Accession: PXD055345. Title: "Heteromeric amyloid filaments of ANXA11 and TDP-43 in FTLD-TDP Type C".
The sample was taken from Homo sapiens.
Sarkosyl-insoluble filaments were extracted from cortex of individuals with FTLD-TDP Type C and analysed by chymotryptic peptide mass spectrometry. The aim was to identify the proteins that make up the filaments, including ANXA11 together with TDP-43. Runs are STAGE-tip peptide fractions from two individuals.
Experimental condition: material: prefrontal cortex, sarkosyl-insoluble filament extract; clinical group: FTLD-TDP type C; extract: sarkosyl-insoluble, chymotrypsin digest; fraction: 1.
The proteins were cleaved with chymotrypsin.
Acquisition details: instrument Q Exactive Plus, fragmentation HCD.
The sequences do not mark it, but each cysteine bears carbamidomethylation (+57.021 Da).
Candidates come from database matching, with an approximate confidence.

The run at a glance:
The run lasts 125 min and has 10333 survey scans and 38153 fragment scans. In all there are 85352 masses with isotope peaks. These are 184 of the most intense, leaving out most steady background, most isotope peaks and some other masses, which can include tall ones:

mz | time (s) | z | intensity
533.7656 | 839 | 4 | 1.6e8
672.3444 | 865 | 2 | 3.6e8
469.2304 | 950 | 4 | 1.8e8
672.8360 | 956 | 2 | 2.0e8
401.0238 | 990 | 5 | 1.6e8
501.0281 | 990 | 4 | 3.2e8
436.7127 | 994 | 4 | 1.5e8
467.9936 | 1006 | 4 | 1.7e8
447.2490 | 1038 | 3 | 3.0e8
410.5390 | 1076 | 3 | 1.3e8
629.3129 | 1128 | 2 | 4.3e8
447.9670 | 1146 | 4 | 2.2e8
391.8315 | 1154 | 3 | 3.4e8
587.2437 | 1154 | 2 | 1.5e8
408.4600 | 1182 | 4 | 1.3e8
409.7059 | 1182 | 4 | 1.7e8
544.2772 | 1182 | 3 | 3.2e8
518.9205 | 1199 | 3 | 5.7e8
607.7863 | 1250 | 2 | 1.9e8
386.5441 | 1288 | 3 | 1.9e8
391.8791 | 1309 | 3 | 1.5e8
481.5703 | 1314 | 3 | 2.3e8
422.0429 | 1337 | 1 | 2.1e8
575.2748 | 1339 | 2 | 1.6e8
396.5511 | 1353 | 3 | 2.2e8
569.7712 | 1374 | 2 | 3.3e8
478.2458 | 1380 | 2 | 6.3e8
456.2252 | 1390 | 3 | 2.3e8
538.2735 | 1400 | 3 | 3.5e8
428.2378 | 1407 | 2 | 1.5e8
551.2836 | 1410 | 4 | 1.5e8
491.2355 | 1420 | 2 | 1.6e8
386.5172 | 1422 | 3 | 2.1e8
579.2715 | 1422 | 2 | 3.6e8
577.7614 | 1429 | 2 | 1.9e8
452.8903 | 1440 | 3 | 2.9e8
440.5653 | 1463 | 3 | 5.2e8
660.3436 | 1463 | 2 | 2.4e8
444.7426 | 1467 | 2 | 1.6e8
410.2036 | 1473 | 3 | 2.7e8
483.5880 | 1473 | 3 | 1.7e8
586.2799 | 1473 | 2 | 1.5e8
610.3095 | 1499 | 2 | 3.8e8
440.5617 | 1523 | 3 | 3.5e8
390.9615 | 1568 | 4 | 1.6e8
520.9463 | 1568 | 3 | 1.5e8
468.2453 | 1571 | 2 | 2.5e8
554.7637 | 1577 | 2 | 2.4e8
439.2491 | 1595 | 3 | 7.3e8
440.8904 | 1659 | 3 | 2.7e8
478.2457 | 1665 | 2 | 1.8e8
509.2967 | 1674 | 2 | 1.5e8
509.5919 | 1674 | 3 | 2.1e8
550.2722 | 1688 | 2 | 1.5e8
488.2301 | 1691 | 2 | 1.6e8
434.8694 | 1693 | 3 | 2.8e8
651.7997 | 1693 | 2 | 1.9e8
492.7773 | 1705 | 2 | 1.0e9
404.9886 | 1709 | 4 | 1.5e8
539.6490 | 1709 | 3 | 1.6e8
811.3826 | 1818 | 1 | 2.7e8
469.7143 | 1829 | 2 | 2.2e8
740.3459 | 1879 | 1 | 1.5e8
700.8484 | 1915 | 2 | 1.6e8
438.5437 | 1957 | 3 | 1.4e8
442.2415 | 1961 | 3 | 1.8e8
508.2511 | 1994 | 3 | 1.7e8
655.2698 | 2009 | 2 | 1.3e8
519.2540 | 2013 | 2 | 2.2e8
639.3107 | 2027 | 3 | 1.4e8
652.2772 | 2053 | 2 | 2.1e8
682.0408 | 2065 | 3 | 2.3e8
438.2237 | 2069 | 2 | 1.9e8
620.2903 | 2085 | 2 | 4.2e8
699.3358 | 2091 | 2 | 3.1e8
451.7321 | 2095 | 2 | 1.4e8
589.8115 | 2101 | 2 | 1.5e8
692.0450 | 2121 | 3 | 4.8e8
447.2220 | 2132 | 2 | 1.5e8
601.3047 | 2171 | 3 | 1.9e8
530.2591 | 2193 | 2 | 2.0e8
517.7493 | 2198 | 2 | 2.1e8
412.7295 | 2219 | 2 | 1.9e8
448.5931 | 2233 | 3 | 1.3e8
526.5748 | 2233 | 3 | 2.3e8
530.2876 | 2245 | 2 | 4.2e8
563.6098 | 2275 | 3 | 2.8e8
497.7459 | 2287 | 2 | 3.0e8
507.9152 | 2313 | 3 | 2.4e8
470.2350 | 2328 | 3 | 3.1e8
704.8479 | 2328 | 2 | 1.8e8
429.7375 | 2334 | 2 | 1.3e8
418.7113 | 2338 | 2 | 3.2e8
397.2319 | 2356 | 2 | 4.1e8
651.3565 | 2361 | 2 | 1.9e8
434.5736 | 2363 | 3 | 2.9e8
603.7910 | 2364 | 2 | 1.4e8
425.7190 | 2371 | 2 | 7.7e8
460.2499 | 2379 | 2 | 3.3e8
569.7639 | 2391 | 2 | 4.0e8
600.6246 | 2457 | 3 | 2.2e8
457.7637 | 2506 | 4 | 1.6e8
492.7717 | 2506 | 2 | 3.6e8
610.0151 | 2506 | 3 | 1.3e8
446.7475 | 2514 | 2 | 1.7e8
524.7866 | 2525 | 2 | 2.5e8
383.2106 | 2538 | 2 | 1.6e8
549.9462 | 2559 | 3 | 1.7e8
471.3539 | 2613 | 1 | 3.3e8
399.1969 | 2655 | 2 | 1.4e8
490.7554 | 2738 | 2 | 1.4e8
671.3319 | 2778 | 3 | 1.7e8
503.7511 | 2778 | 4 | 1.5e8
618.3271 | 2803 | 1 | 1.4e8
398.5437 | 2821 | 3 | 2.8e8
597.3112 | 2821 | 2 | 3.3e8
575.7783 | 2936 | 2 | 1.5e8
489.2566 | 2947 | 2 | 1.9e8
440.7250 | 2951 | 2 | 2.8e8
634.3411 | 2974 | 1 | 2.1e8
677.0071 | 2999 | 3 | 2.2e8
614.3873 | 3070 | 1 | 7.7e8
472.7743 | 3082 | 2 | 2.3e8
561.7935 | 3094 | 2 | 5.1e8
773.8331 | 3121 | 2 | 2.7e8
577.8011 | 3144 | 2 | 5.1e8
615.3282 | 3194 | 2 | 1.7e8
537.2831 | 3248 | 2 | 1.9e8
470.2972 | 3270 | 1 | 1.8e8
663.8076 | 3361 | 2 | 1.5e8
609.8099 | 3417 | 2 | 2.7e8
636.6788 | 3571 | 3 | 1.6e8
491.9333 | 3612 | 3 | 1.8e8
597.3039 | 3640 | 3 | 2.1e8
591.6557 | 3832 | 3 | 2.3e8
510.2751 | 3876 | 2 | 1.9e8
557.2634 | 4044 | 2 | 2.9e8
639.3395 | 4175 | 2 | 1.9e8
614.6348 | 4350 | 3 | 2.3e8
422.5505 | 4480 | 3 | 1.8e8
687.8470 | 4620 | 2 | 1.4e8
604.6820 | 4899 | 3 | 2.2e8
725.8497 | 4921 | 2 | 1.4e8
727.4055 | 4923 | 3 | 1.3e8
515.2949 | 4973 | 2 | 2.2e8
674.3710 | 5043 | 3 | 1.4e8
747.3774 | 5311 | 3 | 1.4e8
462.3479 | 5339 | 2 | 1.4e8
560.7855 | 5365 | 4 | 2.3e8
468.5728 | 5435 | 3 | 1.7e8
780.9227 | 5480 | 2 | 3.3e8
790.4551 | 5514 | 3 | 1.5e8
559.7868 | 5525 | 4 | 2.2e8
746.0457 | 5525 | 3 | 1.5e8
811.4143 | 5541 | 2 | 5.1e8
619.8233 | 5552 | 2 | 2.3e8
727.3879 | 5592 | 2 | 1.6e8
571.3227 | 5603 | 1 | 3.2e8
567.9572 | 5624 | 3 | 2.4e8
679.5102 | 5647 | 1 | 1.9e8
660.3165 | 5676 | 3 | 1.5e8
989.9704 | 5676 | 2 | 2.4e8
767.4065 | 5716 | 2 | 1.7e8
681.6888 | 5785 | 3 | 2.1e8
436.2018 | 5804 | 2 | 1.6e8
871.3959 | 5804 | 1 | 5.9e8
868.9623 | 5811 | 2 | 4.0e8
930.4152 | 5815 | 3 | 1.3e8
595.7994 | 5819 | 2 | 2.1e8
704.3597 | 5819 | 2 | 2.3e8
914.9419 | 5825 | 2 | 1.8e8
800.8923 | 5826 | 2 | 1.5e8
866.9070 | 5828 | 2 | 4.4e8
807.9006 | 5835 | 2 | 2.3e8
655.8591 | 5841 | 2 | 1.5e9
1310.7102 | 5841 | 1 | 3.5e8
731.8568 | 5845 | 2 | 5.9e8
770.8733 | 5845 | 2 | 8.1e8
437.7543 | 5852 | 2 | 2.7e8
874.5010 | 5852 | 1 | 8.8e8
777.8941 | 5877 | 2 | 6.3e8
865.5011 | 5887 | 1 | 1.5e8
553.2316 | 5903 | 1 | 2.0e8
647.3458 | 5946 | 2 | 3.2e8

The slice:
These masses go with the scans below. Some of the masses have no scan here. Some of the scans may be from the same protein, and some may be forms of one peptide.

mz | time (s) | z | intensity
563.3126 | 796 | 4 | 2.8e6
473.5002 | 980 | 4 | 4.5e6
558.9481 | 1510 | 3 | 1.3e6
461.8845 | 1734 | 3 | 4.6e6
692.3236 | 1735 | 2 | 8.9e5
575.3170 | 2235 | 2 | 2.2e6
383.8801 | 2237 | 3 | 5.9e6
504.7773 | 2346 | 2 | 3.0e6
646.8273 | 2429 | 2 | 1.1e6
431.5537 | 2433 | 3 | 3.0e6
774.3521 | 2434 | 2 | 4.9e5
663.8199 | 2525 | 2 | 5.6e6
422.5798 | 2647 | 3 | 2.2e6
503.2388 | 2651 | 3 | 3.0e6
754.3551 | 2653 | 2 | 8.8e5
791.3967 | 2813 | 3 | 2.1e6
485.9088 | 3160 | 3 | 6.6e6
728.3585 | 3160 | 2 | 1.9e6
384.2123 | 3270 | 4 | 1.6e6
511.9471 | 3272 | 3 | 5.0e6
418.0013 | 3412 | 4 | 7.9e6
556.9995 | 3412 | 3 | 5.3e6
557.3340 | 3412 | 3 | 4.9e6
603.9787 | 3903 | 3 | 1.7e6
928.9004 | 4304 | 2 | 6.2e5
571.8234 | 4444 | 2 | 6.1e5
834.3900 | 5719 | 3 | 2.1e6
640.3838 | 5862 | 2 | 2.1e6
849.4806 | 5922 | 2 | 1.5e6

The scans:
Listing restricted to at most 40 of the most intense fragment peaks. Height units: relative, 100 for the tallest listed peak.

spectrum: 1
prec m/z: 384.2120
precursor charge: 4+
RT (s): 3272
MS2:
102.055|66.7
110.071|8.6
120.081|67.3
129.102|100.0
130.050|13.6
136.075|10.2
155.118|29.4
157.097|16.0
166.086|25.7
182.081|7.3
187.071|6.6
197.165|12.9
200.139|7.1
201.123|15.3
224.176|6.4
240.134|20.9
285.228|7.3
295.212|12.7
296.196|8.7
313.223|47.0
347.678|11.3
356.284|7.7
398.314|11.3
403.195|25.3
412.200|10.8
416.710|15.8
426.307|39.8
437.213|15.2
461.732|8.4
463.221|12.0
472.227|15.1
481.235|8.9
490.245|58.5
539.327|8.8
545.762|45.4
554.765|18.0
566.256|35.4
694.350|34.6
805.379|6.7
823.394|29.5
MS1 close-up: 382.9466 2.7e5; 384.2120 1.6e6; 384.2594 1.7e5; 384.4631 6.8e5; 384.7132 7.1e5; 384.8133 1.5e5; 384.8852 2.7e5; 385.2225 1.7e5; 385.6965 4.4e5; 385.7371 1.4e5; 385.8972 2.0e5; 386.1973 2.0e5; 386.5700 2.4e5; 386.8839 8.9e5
Explained peaks: 166.086 -> y1 +F, 437.213 -> y3 +RD, 566.256 -> y4 +E, 694.350 -> y5 +K, 347.678 -> y5++, 823.394 -> y6 +E, 412.200 -> y6++, 461.732 -> y7++ +V, 490.245 -> y8++ +G, 554.765 -> y9++ +E, 313.223 -> b3 +KLA, 426.307 -> b4 +L, 805.379 -> y6-H2O, 403.195 -> y6-H2O++, 481.235 -> y8-H2O++, 545.762 -> y9-H2O++, 224.176 -> b2-H2O, 295.212 -> b3-H2O, 296.196 -> b3-NH3, 285.228 -> a3, 398.314 -> a4, 129.102 -> GV-CO internal, 157.097 -> GV internal, 187.071 -> EG internal, 102.055 -> imm E, 120.081 -> imm F
Suggested sequence: KLALEGVEKERDF
Posterior probability: 0.99

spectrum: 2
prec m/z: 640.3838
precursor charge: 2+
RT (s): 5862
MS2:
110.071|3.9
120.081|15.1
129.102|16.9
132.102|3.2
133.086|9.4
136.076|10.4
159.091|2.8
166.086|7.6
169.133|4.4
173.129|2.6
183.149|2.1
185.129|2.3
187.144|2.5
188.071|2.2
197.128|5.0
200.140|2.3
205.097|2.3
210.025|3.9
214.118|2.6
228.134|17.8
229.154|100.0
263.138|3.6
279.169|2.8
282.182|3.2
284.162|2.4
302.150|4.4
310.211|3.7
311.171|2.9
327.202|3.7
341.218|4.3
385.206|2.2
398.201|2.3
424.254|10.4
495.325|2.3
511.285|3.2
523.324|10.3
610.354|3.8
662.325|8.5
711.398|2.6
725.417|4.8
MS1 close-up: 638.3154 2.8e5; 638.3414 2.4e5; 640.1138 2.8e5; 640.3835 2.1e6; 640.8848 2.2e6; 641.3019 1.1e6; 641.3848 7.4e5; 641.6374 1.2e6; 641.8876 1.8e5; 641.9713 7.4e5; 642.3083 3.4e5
Explained peaks: 132.102 -> y1 +L, 229.154 -> y2 +P, 228.134 -> b2 +IN, 341.218 -> b3 +I, 725.417 -> b7, 310.211 -> y3-H2O, 424.254 -> b4-H2O, 511.285 -> b5-H2O, 200.140 -> a2, 169.133 -> PV-CO internal, 197.128 -> PV internal, 214.118 -> NV internal, 284.162 -> SPV internal, 311.171 -> NVP internal, 327.202 -> VIN internal, 385.206 -> TSPV internal, 523.324 -> PVINV internal
Suggested sequence: INITSPVINVPL
Posterior probability: 0.90

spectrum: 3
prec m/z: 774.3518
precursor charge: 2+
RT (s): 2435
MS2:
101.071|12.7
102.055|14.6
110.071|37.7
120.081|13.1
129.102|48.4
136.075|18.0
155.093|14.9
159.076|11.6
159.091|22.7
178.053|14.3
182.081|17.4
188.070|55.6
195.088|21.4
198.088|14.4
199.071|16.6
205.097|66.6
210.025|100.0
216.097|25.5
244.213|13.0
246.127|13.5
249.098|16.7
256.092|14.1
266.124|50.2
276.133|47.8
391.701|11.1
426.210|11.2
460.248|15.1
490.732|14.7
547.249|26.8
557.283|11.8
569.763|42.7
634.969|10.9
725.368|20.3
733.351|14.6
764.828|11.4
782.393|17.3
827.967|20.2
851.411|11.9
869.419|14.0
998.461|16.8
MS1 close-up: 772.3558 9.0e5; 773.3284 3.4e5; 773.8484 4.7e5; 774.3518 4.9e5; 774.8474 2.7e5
Explained peaks: 205.097 -> y1 +W, 276.133 -> y2 +A, 266.124 -> b2 +HQ, 557.283 -> b5 +PPP, 725.368 -> b7 +PA, 782.393 -> b8 +G, 391.701 -> b8++, 869.419 -> b9 +S, 998.461 -> b10 +E, 249.098 -> b2-NH3, 851.411 -> b9-H2O, 426.210 -> b9-H2O++, 490.732 -> b10-H2O++, 198.088 -> AGS-H2O internal, 216.097 -> AGS internal, 101.071 -> imm Q, 102.055 -> imm E, 110.071 -> imm H, 159.091 -> imm W
Suggested sequence: HQPPPPAGSEEGSAW picked at isotope +1
Posterior probability: 0.99

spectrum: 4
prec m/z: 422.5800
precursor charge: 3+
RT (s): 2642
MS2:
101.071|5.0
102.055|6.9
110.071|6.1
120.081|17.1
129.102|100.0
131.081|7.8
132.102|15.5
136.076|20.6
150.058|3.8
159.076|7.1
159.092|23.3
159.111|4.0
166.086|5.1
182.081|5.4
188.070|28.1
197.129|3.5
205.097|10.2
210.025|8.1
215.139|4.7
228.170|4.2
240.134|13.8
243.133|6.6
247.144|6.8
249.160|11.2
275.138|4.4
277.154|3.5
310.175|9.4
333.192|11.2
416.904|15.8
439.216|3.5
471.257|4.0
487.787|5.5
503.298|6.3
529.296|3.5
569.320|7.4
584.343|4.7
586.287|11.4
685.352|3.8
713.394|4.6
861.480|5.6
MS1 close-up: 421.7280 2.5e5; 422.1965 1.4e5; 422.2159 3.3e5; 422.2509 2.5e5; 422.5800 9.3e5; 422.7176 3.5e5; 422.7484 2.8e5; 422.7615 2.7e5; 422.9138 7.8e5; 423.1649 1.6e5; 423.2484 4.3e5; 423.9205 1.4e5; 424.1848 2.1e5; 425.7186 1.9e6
Explained peaks: 205.097 -> y1 +W, 333.192 -> y2 +K, 503.298 -> y4 +AV, 861.480 -> y7 +TEK, 487.787 -> y8++ +L, 569.320 -> y9++ +Y, 275.138 -> b2-NH3, 416.904 -> parent-NH3+++, 102.055 -> imm E, 136.076 -> imm Y, 159.092 -> imm W
Suggested sequence: KYLTEKAVKW
Posterior probability: 0.99

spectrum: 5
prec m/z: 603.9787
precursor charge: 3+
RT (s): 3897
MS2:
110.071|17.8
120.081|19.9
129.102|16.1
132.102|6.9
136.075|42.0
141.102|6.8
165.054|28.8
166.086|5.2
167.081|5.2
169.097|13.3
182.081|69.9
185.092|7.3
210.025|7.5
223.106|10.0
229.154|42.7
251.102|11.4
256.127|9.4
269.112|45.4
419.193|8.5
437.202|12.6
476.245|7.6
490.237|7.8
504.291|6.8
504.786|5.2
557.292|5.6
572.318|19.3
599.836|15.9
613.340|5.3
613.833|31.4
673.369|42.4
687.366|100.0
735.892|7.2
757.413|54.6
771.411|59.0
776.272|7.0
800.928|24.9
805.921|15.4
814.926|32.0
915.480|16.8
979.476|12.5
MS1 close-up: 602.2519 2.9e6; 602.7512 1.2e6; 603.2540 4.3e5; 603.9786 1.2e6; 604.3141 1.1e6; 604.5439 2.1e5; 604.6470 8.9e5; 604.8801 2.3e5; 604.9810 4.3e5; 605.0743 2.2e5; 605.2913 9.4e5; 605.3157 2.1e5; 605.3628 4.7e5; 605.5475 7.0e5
Explained peaks: 182.081 -> y1 +Y, 269.112 -> y2 +S, 437.202 -> y4 +PA, 557.292 -> b11++, 613.833 -> b12++ +I, 687.366 -> b13++ +F, 735.892 -> b14++ +P, 771.411 -> b15++ +A, 814.926 -> b16++ +S, 251.102 -> y2-H2O, 419.193 -> y4-H2O, 805.921 -> b16-H2O++, 141.102 -> PA-CO internal, 169.097 -> PA internal, 256.127 -> PAS internal, 120.081 -> imm F, 136.075 -> imm Y
Suggested sequence: EGRITGTGRQGIFPASY
Posterior probability: 0.90

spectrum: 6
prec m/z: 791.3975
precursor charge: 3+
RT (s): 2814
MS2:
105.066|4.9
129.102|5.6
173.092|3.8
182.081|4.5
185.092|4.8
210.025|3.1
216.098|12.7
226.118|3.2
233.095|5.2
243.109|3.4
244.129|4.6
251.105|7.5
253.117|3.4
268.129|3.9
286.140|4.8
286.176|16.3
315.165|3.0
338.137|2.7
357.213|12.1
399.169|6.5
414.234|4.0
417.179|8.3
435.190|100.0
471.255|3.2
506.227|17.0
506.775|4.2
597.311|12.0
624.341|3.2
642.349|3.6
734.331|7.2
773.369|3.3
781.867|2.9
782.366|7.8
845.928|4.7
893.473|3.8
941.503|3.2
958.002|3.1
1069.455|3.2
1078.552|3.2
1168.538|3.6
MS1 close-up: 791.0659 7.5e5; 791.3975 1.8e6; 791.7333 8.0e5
Explained peaks: 893.473 -> y18++, 1078.552 -> y21++ +NQQ, 216.098 -> b2 +SQ
Suggested sequence: SQNQQSSGAAGPTGKNEEKIQVL picked at isotope +1
Posterior probability: 0.55

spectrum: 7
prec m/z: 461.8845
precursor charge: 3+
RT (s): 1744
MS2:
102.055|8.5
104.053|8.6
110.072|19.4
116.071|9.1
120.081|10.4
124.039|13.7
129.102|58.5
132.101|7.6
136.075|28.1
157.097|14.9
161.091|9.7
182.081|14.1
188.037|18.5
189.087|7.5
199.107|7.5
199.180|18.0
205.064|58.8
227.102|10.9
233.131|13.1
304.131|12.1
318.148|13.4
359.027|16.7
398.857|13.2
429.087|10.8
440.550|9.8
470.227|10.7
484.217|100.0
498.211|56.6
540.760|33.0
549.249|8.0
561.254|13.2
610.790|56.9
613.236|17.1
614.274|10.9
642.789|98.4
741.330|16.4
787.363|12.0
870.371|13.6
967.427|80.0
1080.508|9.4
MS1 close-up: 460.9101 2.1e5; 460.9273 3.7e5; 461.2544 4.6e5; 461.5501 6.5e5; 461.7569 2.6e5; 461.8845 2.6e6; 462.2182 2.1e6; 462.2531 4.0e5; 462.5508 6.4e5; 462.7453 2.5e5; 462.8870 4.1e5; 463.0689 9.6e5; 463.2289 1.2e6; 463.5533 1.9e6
Explained peaks: 182.081 -> y1 +Y, 498.211 -> y3 +CR, 613.236 -> y4 +D, 741.330 -> y5 +K, 870.371 -> y6 +E, 967.427 -> y7 +P, 484.217 -> y7++, 1080.508 -> y8 +L, 540.760 -> y8++, 614.274 -> y9++ +M[Oxidation], 642.789 -> y10++ +G, 157.097 -> b2 +VG, 304.131 -> b3 +M[Oxidation], 610.790 -> y10-CH4SO++, 129.102 -> a2, 440.550 -> parent-CH4SO+++, 199.107 -> PE-CO internal, 205.064 -> GM[Oxidation] internal, 227.102 -> PE internal, 318.148 -> GM[Oxidation]L internal, 102.055 -> imm E, 104.053 -> imm M, 136.075 -> imm Y
Suggested sequence: VGM[Oxidation]LPEKDCRY
Posterior probability: 0.99

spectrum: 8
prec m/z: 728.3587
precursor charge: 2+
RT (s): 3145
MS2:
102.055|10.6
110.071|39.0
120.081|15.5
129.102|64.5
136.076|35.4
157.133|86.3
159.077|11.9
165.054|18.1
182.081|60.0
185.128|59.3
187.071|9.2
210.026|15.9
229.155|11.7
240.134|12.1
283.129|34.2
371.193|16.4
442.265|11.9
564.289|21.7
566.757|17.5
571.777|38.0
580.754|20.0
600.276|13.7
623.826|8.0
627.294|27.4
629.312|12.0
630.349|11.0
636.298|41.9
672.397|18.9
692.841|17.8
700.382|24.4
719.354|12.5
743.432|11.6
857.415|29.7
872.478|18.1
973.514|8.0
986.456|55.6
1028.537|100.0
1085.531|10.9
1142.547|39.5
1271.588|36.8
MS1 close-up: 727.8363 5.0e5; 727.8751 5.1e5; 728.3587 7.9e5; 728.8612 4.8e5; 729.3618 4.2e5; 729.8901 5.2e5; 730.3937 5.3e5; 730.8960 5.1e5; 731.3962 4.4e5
Explained peaks: 182.081 -> y1 +Y, 600.276 -> y4 +RDF, 857.415 -> y6 +KE, 986.456 -> y7 +E, 1085.531 -> y8 +V, 1142.547 -> y9 +G, 571.777 -> y9++, 1271.588 -> y10 +E, 636.298 -> y10++, 692.841 -> y11++ +L, 185.128 -> b2 +AL, 371.193 -> b4 +EG, 564.289 -> b10++, 627.294 -> y10-H2O++, 629.312 -> b11-NH3++, 157.133 -> a2, 719.354 -> parent-H2O++, 159.077 -> EG-CO internal, 187.071 -> EG internal, 102.055 -> imm E, 120.081 -> imm F, 136.076 -> imm Y
Suggested sequence: ALEGVEKERDFY
Posterior probability: 0.99

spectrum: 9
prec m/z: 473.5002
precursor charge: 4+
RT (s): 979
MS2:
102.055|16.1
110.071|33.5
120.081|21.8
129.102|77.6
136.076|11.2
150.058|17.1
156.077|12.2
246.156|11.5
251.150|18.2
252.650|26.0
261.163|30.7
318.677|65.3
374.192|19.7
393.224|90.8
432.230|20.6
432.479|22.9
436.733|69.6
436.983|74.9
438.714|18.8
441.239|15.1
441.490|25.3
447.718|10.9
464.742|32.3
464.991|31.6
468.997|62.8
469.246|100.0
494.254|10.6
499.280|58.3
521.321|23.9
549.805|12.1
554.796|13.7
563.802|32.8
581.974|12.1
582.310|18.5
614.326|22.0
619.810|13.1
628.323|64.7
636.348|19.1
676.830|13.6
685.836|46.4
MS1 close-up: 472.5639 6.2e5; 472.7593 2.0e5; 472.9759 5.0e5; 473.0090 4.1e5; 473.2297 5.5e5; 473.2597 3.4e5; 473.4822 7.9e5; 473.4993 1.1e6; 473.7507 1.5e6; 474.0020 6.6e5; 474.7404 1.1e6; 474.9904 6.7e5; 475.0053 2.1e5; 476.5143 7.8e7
Explained peaks: 393.224 -> y3 +ARF, 521.321 -> y4 +K, 261.163 -> y4++, 636.348 -> y5 +D, 318.677 -> y5++, 447.718 -> y7++ +EE, 441.239 -> y14++++, 499.280 -> b8++, 563.802 -> b9++ +E, 628.323 -> b10++ +E, 685.836 -> b11++ +D, 252.650 -> y4-NH3++, 374.192 -> y6-H2O++, 438.714 -> y7-H2O++, 554.796 -> b9-H2O++, 619.810 -> b10-NH3++, 676.830 -> b11-H2O++, 102.055 -> a1, 468.997 -> parent-H2O++++, 469.246 -> parent-NH3++++, 120.081 -> imm F, 441.490 -> y14++++ iso1
Suggested sequence: EARIRQKDEEDKARF
Posterior probability: 0.90

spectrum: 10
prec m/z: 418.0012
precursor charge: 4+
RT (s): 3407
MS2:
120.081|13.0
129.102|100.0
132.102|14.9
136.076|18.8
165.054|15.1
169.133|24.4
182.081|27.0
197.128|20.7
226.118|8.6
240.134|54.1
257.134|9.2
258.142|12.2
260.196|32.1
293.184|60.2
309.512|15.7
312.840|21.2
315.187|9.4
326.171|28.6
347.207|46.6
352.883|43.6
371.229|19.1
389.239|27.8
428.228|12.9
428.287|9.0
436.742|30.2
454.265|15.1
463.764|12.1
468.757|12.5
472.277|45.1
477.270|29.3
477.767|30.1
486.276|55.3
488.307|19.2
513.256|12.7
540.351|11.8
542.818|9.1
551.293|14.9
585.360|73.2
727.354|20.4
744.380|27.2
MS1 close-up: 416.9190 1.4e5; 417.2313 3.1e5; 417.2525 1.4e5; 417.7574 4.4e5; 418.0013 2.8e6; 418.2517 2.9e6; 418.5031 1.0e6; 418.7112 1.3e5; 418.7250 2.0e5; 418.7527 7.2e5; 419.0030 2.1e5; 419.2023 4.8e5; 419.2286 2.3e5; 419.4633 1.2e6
Explained peaks: 132.102 -> y1 +L, 260.196 -> y2 +K, 389.239 -> y3 +E, 488.307 -> y4 +V, 585.360 -> y5 +P, 293.184 -> y5++, 744.380 -> b6, 436.742 -> b7++ +K, 486.276 -> b8++ +V, 542.818 -> b9++ +I, 371.229 -> y3-H2O, 513.256 -> b4-NH3, 257.134 -> b4-NH3++, 727.354 -> b6-NH3, 428.228 -> b7-NH3++, 477.270 -> b8-H2O++, 477.767 -> b8-NH3++, 169.133 -> PV-CO internal, 197.128 -> PV internal, 240.134 -> EK-H2O internal, 258.142 -> EK internal, 326.171 -> PVE internal, 454.265 -> PVEK internal
Suggested sequence: KRMNVDKVIPVEKL
Posterior probability: 0.99

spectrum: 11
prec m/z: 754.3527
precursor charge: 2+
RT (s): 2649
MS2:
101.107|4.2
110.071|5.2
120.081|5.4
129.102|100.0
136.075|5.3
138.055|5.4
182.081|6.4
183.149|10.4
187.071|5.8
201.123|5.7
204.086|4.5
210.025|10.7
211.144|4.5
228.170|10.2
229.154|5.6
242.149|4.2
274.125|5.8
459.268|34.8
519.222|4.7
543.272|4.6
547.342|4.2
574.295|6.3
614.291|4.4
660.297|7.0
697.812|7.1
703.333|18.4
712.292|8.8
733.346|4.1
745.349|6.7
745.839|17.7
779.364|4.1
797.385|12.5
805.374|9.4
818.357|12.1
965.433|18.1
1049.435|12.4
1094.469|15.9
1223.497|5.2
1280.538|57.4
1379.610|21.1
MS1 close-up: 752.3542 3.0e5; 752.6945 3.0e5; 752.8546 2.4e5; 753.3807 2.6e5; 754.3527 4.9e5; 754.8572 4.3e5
Explained peaks: 459.268 -> y4, 574.295 -> y5 +D, 703.333 -> y6 +E, 818.357 -> y7 +D, 965.433 -> y8 +F, 1094.469 -> y9 +E, 1223.497 -> y10 +E, 1280.538 -> y11 +G, 1379.610 -> y12 +V, 228.170 -> b2 +KV, 543.272 -> b5 +GEE, 805.374 -> b7 +FD, 1049.435 -> b9 +ED, 660.297 -> b11++ +NR, 211.144 -> b2-NH3, 101.107 -> a1, 745.349 -> parent-H2O++, 745.839 -> parent-NH3++, 187.071 -> GE internal, 120.081 -> imm F
Suggested sequence: KVGEEFDEDNRGL
Posterior probability: 0.99

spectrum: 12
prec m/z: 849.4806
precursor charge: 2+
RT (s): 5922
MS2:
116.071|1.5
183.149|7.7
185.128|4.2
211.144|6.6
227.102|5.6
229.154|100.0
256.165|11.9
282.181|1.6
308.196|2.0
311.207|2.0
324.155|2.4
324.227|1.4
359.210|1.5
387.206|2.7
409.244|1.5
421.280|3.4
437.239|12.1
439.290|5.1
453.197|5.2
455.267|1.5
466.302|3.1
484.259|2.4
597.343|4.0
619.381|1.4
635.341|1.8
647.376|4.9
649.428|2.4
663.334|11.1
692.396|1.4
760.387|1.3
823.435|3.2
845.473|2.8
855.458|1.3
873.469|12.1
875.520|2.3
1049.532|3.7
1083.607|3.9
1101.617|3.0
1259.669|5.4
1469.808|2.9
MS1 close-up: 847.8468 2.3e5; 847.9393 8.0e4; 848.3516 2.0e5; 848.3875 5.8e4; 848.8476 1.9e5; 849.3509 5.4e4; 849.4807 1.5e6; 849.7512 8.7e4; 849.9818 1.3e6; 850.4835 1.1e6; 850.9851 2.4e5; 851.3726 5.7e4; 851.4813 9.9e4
Explained peaks: 229.154 -> y2 +PL, 439.290 -> y4 +PL, 649.428 -> y6 +PL, 875.520 -> y8 +PE, 1101.617 -> y10 +PE, 185.128 -> b2 +AL, 256.165 -> b3 +A, 387.206 -> b4 +M, 484.259 -> b5 +P, 597.343 -> b6 +L, 823.435 -> b8 +PE, 1049.532 -> b10 +PE, 1259.669 -> b12 +PL, 1469.808 -> b14 +PL, 211.144 -> y2-H2O, 324.227 -> y3-H2O, 421.280 -> y4-H2O, 1083.607 -> y10-H2O, 359.210 -> a4, 227.102 -> PE internal, 308.196 -> PLP internal, 324.155 -> PEP internal, 437.239 -> PLPE internal, 453.197 -> PEPE internal, 647.376 -> PEPLPL internal, 663.334 -> PLPEPE internal
Suggested sequence: ALAMPLPEPEPLPLPL
Posterior probability: 0.99

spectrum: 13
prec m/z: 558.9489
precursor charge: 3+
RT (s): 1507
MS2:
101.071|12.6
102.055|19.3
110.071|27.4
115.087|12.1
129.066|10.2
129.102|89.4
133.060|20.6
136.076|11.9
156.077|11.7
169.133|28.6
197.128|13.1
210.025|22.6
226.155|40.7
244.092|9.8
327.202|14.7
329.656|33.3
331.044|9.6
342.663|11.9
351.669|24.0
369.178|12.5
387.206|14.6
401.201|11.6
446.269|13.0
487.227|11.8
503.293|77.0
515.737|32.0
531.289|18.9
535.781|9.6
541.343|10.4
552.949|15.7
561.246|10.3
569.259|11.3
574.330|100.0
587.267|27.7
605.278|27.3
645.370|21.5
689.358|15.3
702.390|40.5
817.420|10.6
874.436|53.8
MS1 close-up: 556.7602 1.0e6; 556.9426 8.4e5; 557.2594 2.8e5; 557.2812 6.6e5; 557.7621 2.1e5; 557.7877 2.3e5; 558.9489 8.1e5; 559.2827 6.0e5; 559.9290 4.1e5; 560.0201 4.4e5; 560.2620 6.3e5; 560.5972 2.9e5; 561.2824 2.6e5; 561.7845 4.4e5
Explained peaks: 446.269 -> y4, 503.293 -> y5 +G, 574.330 -> y6 +A, 645.370 -> y7 +A, 702.390 -> y8 +G, 817.420 -> y9 +D, 874.436 -> y10 +G, 535.781 -> y12++ +PV, 129.066 -> b2 +GA, 605.278 -> b6, 351.669 -> b7++ +P, 401.201 -> b8++ +V, 487.227 -> b10++ +GD, 515.737 -> b11++ +G, 587.267 -> b6-H2O, 342.663 -> b7-H2O++, 101.071 -> a2, 552.949 -> parent-H2O+++, 169.133 -> PV-CO internal, 197.128 -> PV internal, 244.092 -> DGA internal, 369.178 -> PVGD internal, 110.071 -> imm H
Suggested sequence: GAHHTTPVGDGAAGTRGL
Posterior probability: 0.99

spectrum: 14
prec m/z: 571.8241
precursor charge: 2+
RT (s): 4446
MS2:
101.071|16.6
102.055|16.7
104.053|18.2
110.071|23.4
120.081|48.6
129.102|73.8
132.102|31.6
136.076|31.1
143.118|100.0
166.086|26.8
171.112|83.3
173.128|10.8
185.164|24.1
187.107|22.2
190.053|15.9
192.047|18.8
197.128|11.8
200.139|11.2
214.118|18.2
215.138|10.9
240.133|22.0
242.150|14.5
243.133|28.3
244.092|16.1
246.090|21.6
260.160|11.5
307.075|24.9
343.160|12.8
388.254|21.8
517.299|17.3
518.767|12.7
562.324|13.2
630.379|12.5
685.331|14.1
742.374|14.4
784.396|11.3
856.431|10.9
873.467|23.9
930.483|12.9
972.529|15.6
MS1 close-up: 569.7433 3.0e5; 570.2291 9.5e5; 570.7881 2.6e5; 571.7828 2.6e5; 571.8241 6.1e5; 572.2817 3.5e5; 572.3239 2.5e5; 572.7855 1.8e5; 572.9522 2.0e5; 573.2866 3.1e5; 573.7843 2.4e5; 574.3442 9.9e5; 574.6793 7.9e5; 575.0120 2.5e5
Explained peaks: 132.102 -> y1 +L, 260.160 -> y2 +Q, 388.254 -> y3 +K, 517.299 -> y4 +E, 630.379 -> y5 +I, 873.467 -> y7 +NE, 972.529 -> y8 +V, 171.112 -> b2 +AV, 242.150 -> y2-H2O, 243.133 -> y2-NH3, 856.431 -> y7-NH3, 143.118 -> a2, 343.160 -> VNE internal, 101.071 -> imm Q, 102.055 -> imm E
Suggested sequence: AVVNEIEKQL
Posterior probability: 0.99

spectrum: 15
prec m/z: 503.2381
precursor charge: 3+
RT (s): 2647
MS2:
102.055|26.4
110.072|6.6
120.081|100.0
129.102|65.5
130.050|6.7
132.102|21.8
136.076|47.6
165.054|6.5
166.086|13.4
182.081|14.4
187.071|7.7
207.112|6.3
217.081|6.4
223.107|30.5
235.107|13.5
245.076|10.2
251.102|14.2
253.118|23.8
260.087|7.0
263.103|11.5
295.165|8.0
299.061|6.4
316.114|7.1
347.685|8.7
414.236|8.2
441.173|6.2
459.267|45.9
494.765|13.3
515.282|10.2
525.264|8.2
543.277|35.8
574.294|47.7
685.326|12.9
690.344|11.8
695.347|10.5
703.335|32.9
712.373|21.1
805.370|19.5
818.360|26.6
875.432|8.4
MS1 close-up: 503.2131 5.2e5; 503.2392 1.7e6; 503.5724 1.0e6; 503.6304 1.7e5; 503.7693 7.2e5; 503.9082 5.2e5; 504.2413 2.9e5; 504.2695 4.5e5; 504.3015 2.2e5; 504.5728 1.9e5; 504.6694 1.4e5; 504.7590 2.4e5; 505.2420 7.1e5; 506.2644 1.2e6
The same neutral mass as scan 11, at another charge and at about the same time. The peaks in common include that scan's b5, b7, y4, y5, y6 and y7.
Explained peaks: 132.102 -> y1 +L, 459.267 -> y4 +NRG, 574.294 -> y5 +D, 703.335 -> y6 +E, 818.360 -> y7 +D, 414.236 -> b4, 543.277 -> b5 +E, 690.344 -> b6 +F, 805.370 -> b7 +D, 685.326 -> y6-H2O, 525.264 -> b5-H2O, 515.282 -> a5, 187.071 -> GE internal, 217.081 -> DE-CO internal, 235.107 -> FD-CO internal, 245.076 -> DE internal, 263.103 -> FD internal, 316.114 -> GEE internal, 102.055 -> imm E, 120.081 -> imm F
Suggested sequence: KVGEEFDEDNRGL
Posterior probability: 0.99

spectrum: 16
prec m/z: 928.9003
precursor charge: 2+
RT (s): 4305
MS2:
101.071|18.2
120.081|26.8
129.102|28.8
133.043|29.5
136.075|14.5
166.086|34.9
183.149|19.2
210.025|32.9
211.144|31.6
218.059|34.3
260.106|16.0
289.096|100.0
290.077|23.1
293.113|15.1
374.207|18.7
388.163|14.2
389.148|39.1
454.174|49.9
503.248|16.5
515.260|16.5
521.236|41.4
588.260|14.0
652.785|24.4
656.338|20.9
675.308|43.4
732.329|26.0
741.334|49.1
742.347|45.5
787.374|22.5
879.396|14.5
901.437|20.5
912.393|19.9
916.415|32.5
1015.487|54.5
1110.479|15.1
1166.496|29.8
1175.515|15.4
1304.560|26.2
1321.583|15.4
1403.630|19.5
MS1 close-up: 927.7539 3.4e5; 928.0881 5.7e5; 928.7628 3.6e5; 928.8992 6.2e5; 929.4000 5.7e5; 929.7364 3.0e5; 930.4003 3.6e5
Explained peaks: 166.086 -> y1 +F, 454.174 -> y4 +CGA, 656.338 -> b6, 787.374 -> b7 +M, 916.415 -> b8 +E, 1015.487 -> b9 +V, 1175.515 -> b10 +C, 588.260 -> b10++, 1304.560 -> b11 +E, 652.785 -> b11++, 1403.630 -> b12 +V, 289.096 -> CGA internal, 388.163 -> VCGA internal, 389.148 -> QME internal, 101.071 -> imm Q, 120.081 -> imm F, 133.043 -> imm C(cam)
Suggested sequence: AAQEKQMEVCEVCGAF
Posterior probability: 0.99

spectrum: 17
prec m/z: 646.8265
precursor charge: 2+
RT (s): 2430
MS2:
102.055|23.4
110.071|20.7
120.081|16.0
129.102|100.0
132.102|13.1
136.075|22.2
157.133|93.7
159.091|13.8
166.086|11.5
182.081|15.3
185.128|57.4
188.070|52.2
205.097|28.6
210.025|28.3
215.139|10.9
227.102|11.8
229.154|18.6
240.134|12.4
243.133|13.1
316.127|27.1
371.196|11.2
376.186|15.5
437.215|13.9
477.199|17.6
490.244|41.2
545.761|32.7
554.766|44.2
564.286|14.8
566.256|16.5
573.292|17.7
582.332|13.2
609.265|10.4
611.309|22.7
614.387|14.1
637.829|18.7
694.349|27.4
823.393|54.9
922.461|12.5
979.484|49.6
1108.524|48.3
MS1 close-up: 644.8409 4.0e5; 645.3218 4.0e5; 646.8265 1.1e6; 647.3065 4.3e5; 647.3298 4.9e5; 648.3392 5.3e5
Relative to scan 8, the neutral mass is about 163.06 Da lighter. Shared peaks include that scan's b2, b4 and b10++. Moved by the same mass: that scan's y4 to 437.215 (y3 here), y6 to 694.349 (y5 here), y7 to 823.393 (y6 here), y8 to 922.461 (y7 here), y9 to 979.484 (y8 here).
Explained peaks: 166.086 -> y1 +F, 437.215 -> y3 +RD, 566.256 -> y4 +E, 694.349 -> y5 +K, 823.393 -> y6 +E, 922.461 -> y7 +V, 979.484 -> y8 +G, 490.244 -> y8++, 1108.524 -> y9 +E, 554.766 -> y9++, 611.309 -> y10++ +L, 185.128 -> b2 +AL, 371.196 -> b4 +EG, 564.286 -> b10++, 545.761 -> y9-H2O++, 157.133 -> a2, 215.139 -> LE-CO internal, 243.133 -> LE internal, 102.055 -> imm E, 120.081 -> imm F
Suggested sequence: ALEGVEKERDF
Posterior probability: 0.99

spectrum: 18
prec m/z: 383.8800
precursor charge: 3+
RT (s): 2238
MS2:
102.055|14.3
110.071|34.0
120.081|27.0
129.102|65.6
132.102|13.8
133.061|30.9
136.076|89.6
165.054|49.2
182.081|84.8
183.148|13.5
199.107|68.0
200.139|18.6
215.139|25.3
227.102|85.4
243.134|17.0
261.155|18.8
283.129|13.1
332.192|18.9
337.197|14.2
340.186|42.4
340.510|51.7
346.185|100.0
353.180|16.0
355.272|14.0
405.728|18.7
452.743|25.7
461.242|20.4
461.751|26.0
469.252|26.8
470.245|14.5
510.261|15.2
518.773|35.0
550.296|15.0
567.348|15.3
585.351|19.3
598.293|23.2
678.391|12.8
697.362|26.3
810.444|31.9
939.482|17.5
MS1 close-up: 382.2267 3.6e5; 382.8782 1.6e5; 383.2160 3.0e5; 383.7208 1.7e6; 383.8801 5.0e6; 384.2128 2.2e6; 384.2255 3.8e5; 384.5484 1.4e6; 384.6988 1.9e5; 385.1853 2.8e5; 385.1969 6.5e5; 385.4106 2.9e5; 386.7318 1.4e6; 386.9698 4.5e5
Explained peaks: 132.102 -> y1 +L, 337.197 -> y6++, 810.444 -> y7 +H, 405.728 -> y7++, 939.482 -> y8 +E, 470.245 -> y8++, 518.773 -> y9++ +P, 346.185 -> y9+++, 340.186 -> b3 +IPE, 461.242 -> y8-H2O++, 510.261 -> y9-NH3++, 183.148 -> a2, 102.055 -> imm E, 110.071 -> imm H
Suggested sequence: IPEHNEKGIL
Posterior probability: 0.90
Likely co-fragmented peptide: LPELVEHAKN, charge 3, m/z 383.88; its peaks: 133.061 -> y1, 261.155 -> y2, 332.192 -> y3, 469.252 -> y4, 598.293 -> y5, 697.362 -> y6

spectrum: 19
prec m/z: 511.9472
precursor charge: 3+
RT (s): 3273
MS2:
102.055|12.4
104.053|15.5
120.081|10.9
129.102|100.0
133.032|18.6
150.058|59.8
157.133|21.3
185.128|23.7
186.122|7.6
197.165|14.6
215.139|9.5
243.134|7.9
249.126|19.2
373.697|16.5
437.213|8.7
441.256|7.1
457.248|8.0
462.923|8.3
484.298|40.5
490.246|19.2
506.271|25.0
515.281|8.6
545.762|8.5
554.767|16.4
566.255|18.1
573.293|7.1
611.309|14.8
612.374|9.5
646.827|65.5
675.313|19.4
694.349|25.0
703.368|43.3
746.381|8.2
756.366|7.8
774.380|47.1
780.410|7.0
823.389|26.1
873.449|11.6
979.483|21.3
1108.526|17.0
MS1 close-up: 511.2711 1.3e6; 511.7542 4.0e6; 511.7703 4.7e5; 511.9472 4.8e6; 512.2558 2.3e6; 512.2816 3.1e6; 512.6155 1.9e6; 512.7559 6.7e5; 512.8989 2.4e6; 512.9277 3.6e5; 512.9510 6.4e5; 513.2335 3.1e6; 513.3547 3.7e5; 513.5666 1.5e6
Same neutral mass as scan 1, at another charge and at about the same time. Shared peaks include scan 1's y3, y4, y5, y6, y8++ and y9++.
Explained peaks: 437.213 -> y3 +RDF, 566.255 -> y4 +E, 694.349 -> y5 +K, 823.389 -> y6 +E, 979.483 -> y8 +GV, 490.246 -> y8++, 1108.526 -> y9 +E, 554.767 -> y9++, 611.309 -> y10++ +L, 646.827 -> y11++ +A, 703.368 -> y12++ +L, 612.374 -> b6, 545.762 -> y9-H2O++, 506.271 -> parent-NH3+++, 102.055 -> imm E, 120.081 -> imm F
Suggested sequence: KLALEGVEKERDF
Posterior probability: 0.99

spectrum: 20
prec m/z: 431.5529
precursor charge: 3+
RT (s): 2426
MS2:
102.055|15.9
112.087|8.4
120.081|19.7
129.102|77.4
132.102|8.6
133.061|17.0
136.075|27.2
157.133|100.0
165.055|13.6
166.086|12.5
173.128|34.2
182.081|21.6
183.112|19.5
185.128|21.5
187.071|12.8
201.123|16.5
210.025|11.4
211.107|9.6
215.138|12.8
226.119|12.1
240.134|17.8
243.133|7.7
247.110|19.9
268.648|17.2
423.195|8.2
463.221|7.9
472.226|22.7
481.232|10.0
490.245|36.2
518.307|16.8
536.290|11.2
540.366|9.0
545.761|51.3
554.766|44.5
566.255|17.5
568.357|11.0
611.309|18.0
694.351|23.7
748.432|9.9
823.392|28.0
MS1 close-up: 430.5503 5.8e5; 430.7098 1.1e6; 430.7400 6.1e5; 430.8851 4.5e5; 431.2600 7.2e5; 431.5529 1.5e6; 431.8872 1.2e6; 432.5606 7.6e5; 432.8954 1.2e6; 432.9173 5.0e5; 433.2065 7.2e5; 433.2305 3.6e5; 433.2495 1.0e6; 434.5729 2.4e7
The same neutral mass as scan 17, in a different charge state and at about the same time. Shared peaks include scan 17's b2, y1, y4, y5, y6, y8++, y9++ and y10++.
Explained peaks: 166.086 -> y1 +F, 566.255 -> y4 +ERD, 694.351 -> y5 +K, 823.392 -> y6 +E, 490.245 -> y8++ +GV, 554.766 -> y9++ +E, 611.309 -> y10++ +L, 185.128 -> b2 +AL, 545.761 -> y9-H2O++, 157.133 -> a2, 187.071 -> EG internal, 215.138 -> LE-CO internal, 243.133 -> LE internal, 102.055 -> imm E, 112.087 -> imm R-NH3, 120.081 -> imm F
Suggested sequence: ALEGVEKERDF
Posterior probability: 0.99

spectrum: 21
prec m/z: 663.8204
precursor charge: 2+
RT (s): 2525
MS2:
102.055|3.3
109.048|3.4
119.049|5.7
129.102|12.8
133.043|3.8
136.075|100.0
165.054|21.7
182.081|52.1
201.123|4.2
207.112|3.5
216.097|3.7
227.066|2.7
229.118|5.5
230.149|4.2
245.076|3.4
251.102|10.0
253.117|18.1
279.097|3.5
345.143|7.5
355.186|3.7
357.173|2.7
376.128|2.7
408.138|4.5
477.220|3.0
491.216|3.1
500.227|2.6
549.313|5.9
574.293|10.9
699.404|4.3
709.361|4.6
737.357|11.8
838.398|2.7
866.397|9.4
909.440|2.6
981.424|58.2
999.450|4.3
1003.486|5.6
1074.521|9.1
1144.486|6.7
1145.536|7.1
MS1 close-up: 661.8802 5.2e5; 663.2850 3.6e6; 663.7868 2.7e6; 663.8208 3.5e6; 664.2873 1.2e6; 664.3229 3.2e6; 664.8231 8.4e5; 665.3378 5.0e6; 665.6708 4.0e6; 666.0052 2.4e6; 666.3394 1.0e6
Explained peaks: 182.081 -> y1 +Y, 253.117 -> y2 +A, 230.149 -> b2 +TK, 699.404 -> b6, 1003.486 -> b9 +CSG, 1074.521 -> b10 +A, 201.123 -> VE-CO internal, 216.097 -> SGA internal, 229.118 -> VE internal, 357.173 -> VEQ internal, 376.128 -> CSGA internal, 102.055 -> imm E, 133.043 -> imm C(cam), 136.075 -> imm Y
Suggested sequence: TKVEQLCSGAAY
Posterior probability: 0.90

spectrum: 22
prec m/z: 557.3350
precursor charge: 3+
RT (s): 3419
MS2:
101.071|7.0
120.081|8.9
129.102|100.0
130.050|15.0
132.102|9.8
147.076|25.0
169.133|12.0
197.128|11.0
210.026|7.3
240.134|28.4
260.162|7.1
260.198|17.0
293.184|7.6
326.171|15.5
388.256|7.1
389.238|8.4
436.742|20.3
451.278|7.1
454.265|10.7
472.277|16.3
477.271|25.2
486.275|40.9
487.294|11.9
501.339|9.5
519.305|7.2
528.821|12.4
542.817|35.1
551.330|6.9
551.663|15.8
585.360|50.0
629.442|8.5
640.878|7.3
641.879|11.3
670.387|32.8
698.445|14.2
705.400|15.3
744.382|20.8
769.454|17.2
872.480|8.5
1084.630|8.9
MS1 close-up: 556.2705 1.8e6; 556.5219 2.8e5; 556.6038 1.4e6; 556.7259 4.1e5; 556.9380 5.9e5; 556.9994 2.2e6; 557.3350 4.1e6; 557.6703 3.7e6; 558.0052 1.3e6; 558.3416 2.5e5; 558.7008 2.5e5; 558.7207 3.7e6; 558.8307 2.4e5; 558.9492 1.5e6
Explained peaks: 132.102 -> y1 +L, 260.198 -> y2 +K, 389.238 -> y3 +E, 585.360 -> y5 +PV, 293.184 -> y5++, 698.445 -> y6 +I, 744.382 -> b6, 872.480 -> b7 +K, 436.742 -> b7++, 486.275 -> b8++ +V, 1084.630 -> b9 +I, 542.817 -> b9++, 640.878 -> b11++ +PV, 705.400 -> b12++ +E, 769.454 -> b13++ +K, 477.271 -> b8-H2O++, 169.133 -> PV-CO internal, 197.128 -> PV internal, 326.171 -> PVE internal, 454.265 -> PVEK internal
Suggested sequence: KRMNVDKVIPVEKL picked at isotope +1
Posterior probability: 0.99

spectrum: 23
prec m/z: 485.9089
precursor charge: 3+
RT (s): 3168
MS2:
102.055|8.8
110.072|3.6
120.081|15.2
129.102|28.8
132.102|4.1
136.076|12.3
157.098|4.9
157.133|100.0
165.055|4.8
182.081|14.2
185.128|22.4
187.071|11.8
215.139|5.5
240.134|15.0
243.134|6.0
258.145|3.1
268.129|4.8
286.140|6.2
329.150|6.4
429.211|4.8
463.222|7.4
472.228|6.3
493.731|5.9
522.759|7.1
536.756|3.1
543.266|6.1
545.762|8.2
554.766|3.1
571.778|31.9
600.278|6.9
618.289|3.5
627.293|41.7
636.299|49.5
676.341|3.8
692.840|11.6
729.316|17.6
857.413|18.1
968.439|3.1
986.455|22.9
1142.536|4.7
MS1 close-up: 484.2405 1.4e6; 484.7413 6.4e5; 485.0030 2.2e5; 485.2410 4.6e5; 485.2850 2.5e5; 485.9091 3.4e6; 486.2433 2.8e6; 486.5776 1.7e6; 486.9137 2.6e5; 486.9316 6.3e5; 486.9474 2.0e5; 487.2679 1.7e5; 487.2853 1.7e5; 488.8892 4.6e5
The same neutral mass as scan 8, at another charge and at about the same time. The peaks in common include scan 8's b2, y1, y4, y6, y7, y9++, y10++ and y11++.
Explained peaks: 182.081 -> y1 +Y, 329.150 -> y2 +F, 600.278 -> y4 +RD, 729.316 -> y5 +E, 857.413 -> y6 +K, 429.211 -> y6++, 986.455 -> y7 +E, 493.731 -> y7++, 543.266 -> y8++ +V, 571.778 -> y9++ +G, 636.299 -> y10++ +E, 692.840 -> y11++ +L, 185.128 -> b2 +AL, 968.439 -> y7-H2O, 627.293 -> y10-H2O++, 157.133 -> a2, 129.102 -> GV-CO internal, 157.098 -> GV internal, 187.071 -> EG internal, 215.139 -> LE-CO internal, 240.134 -> EK-H2O internal, 243.134 -> LE internal, 258.145 -> EK internal, 268.129 -> EGV-H2O internal, 286.140 -> EGV internal, 102.055 -> imm E, 120.081 -> imm F, 136.076 -> imm Y
Suggested sequence: ALEGVEKERDFY
Posterior probability: 0.99

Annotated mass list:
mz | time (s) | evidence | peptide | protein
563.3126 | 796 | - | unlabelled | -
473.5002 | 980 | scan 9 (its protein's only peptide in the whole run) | EARIRQKDEEDKARF | AIP (rests on one peptide)
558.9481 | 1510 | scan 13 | GAHHTTPVGDGAAGTRGL | TMEM41B
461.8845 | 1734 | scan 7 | VGM[Oxidation]LPEKDCRY | DSTN
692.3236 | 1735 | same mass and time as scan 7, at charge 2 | VGM[Oxidation]LPEKDCRY | DSTN
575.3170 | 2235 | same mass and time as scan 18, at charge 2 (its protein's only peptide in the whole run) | IPEHNEKGIL | IRAK3 (rests on one peptide)
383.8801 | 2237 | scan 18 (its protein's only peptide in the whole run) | IPEHNEKGIL | IRAK3 (rests on one peptide)
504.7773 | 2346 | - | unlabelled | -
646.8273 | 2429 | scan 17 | ALEGVEKERDF | MAPRE2
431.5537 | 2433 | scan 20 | ALEGVEKERDF | MAPRE2
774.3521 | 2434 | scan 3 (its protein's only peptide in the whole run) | HQPPPPAGSEEGSAW picked at isotope +1 | MID1IP1 (rests on one peptide)
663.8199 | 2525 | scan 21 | TKVEQLCSGAAY | MAPRE2
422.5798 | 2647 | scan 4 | KYLTEKAVKW | TMEM41B
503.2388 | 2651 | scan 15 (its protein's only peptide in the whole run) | KVGEEFDEDNRGL | RBP7 (rests on one peptide)
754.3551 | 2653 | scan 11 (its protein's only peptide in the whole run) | KVGEEFDEDNRGL | RBP7 (rests on one peptide)
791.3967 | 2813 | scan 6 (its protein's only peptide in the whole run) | SQNQQSSGAAGPTGKNEEKIQVL picked at isotope +1 (uncertain) | LUC7L3, if the peptide is right (rests on one peptide)
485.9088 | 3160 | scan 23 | ALEGVEKERDFY | MAPRE2
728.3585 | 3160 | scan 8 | ALEGVEKERDFY | MAPRE2
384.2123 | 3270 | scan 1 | KLALEGVEKERDF | MAPRE2
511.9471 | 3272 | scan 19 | KLALEGVEKERDF | MAPRE2
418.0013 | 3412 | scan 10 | KRMNVDKVIPVEKL | MAPRE2
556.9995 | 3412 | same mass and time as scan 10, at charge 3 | KRMNVDKVIPVEKL | MAPRE2
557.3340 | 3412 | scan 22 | KRMNVDKVIPVEKL picked at isotope +1 | MAPRE2
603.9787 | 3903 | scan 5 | EGRITGTGRQGIFPASY | SORBS3
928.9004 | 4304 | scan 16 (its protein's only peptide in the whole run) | AAQEKQMEVCEVCGAF | LUC7L3 (rests on one peptide)
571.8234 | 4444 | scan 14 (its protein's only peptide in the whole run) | AVVNEIEKQL | SMC6 (rests on one peptide)
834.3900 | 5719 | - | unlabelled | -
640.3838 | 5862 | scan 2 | INITSPVINVPL | TMEM41B
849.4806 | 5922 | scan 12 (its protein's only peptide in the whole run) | ALAMPLPEPEPLPLPL | RBM42 (rests on one peptide)

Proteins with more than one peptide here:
- Scans 1, 8, 10, 17, 19, 20, 21, 22 and 23: 5 peptides of Microtubule-associated protein RP/EB family member 2 (MAPRE2, Q15555). These scans cover residues 76-87, 126-139 and 255-268 of its 327 residues.
- Scans 2, 4 and 13: 3 peptides of Transmembrane protein 41B (TMEM41B, Q5BJD5). These scans cover residues 13-30, 177-186 and 215-226 of its 291 residues.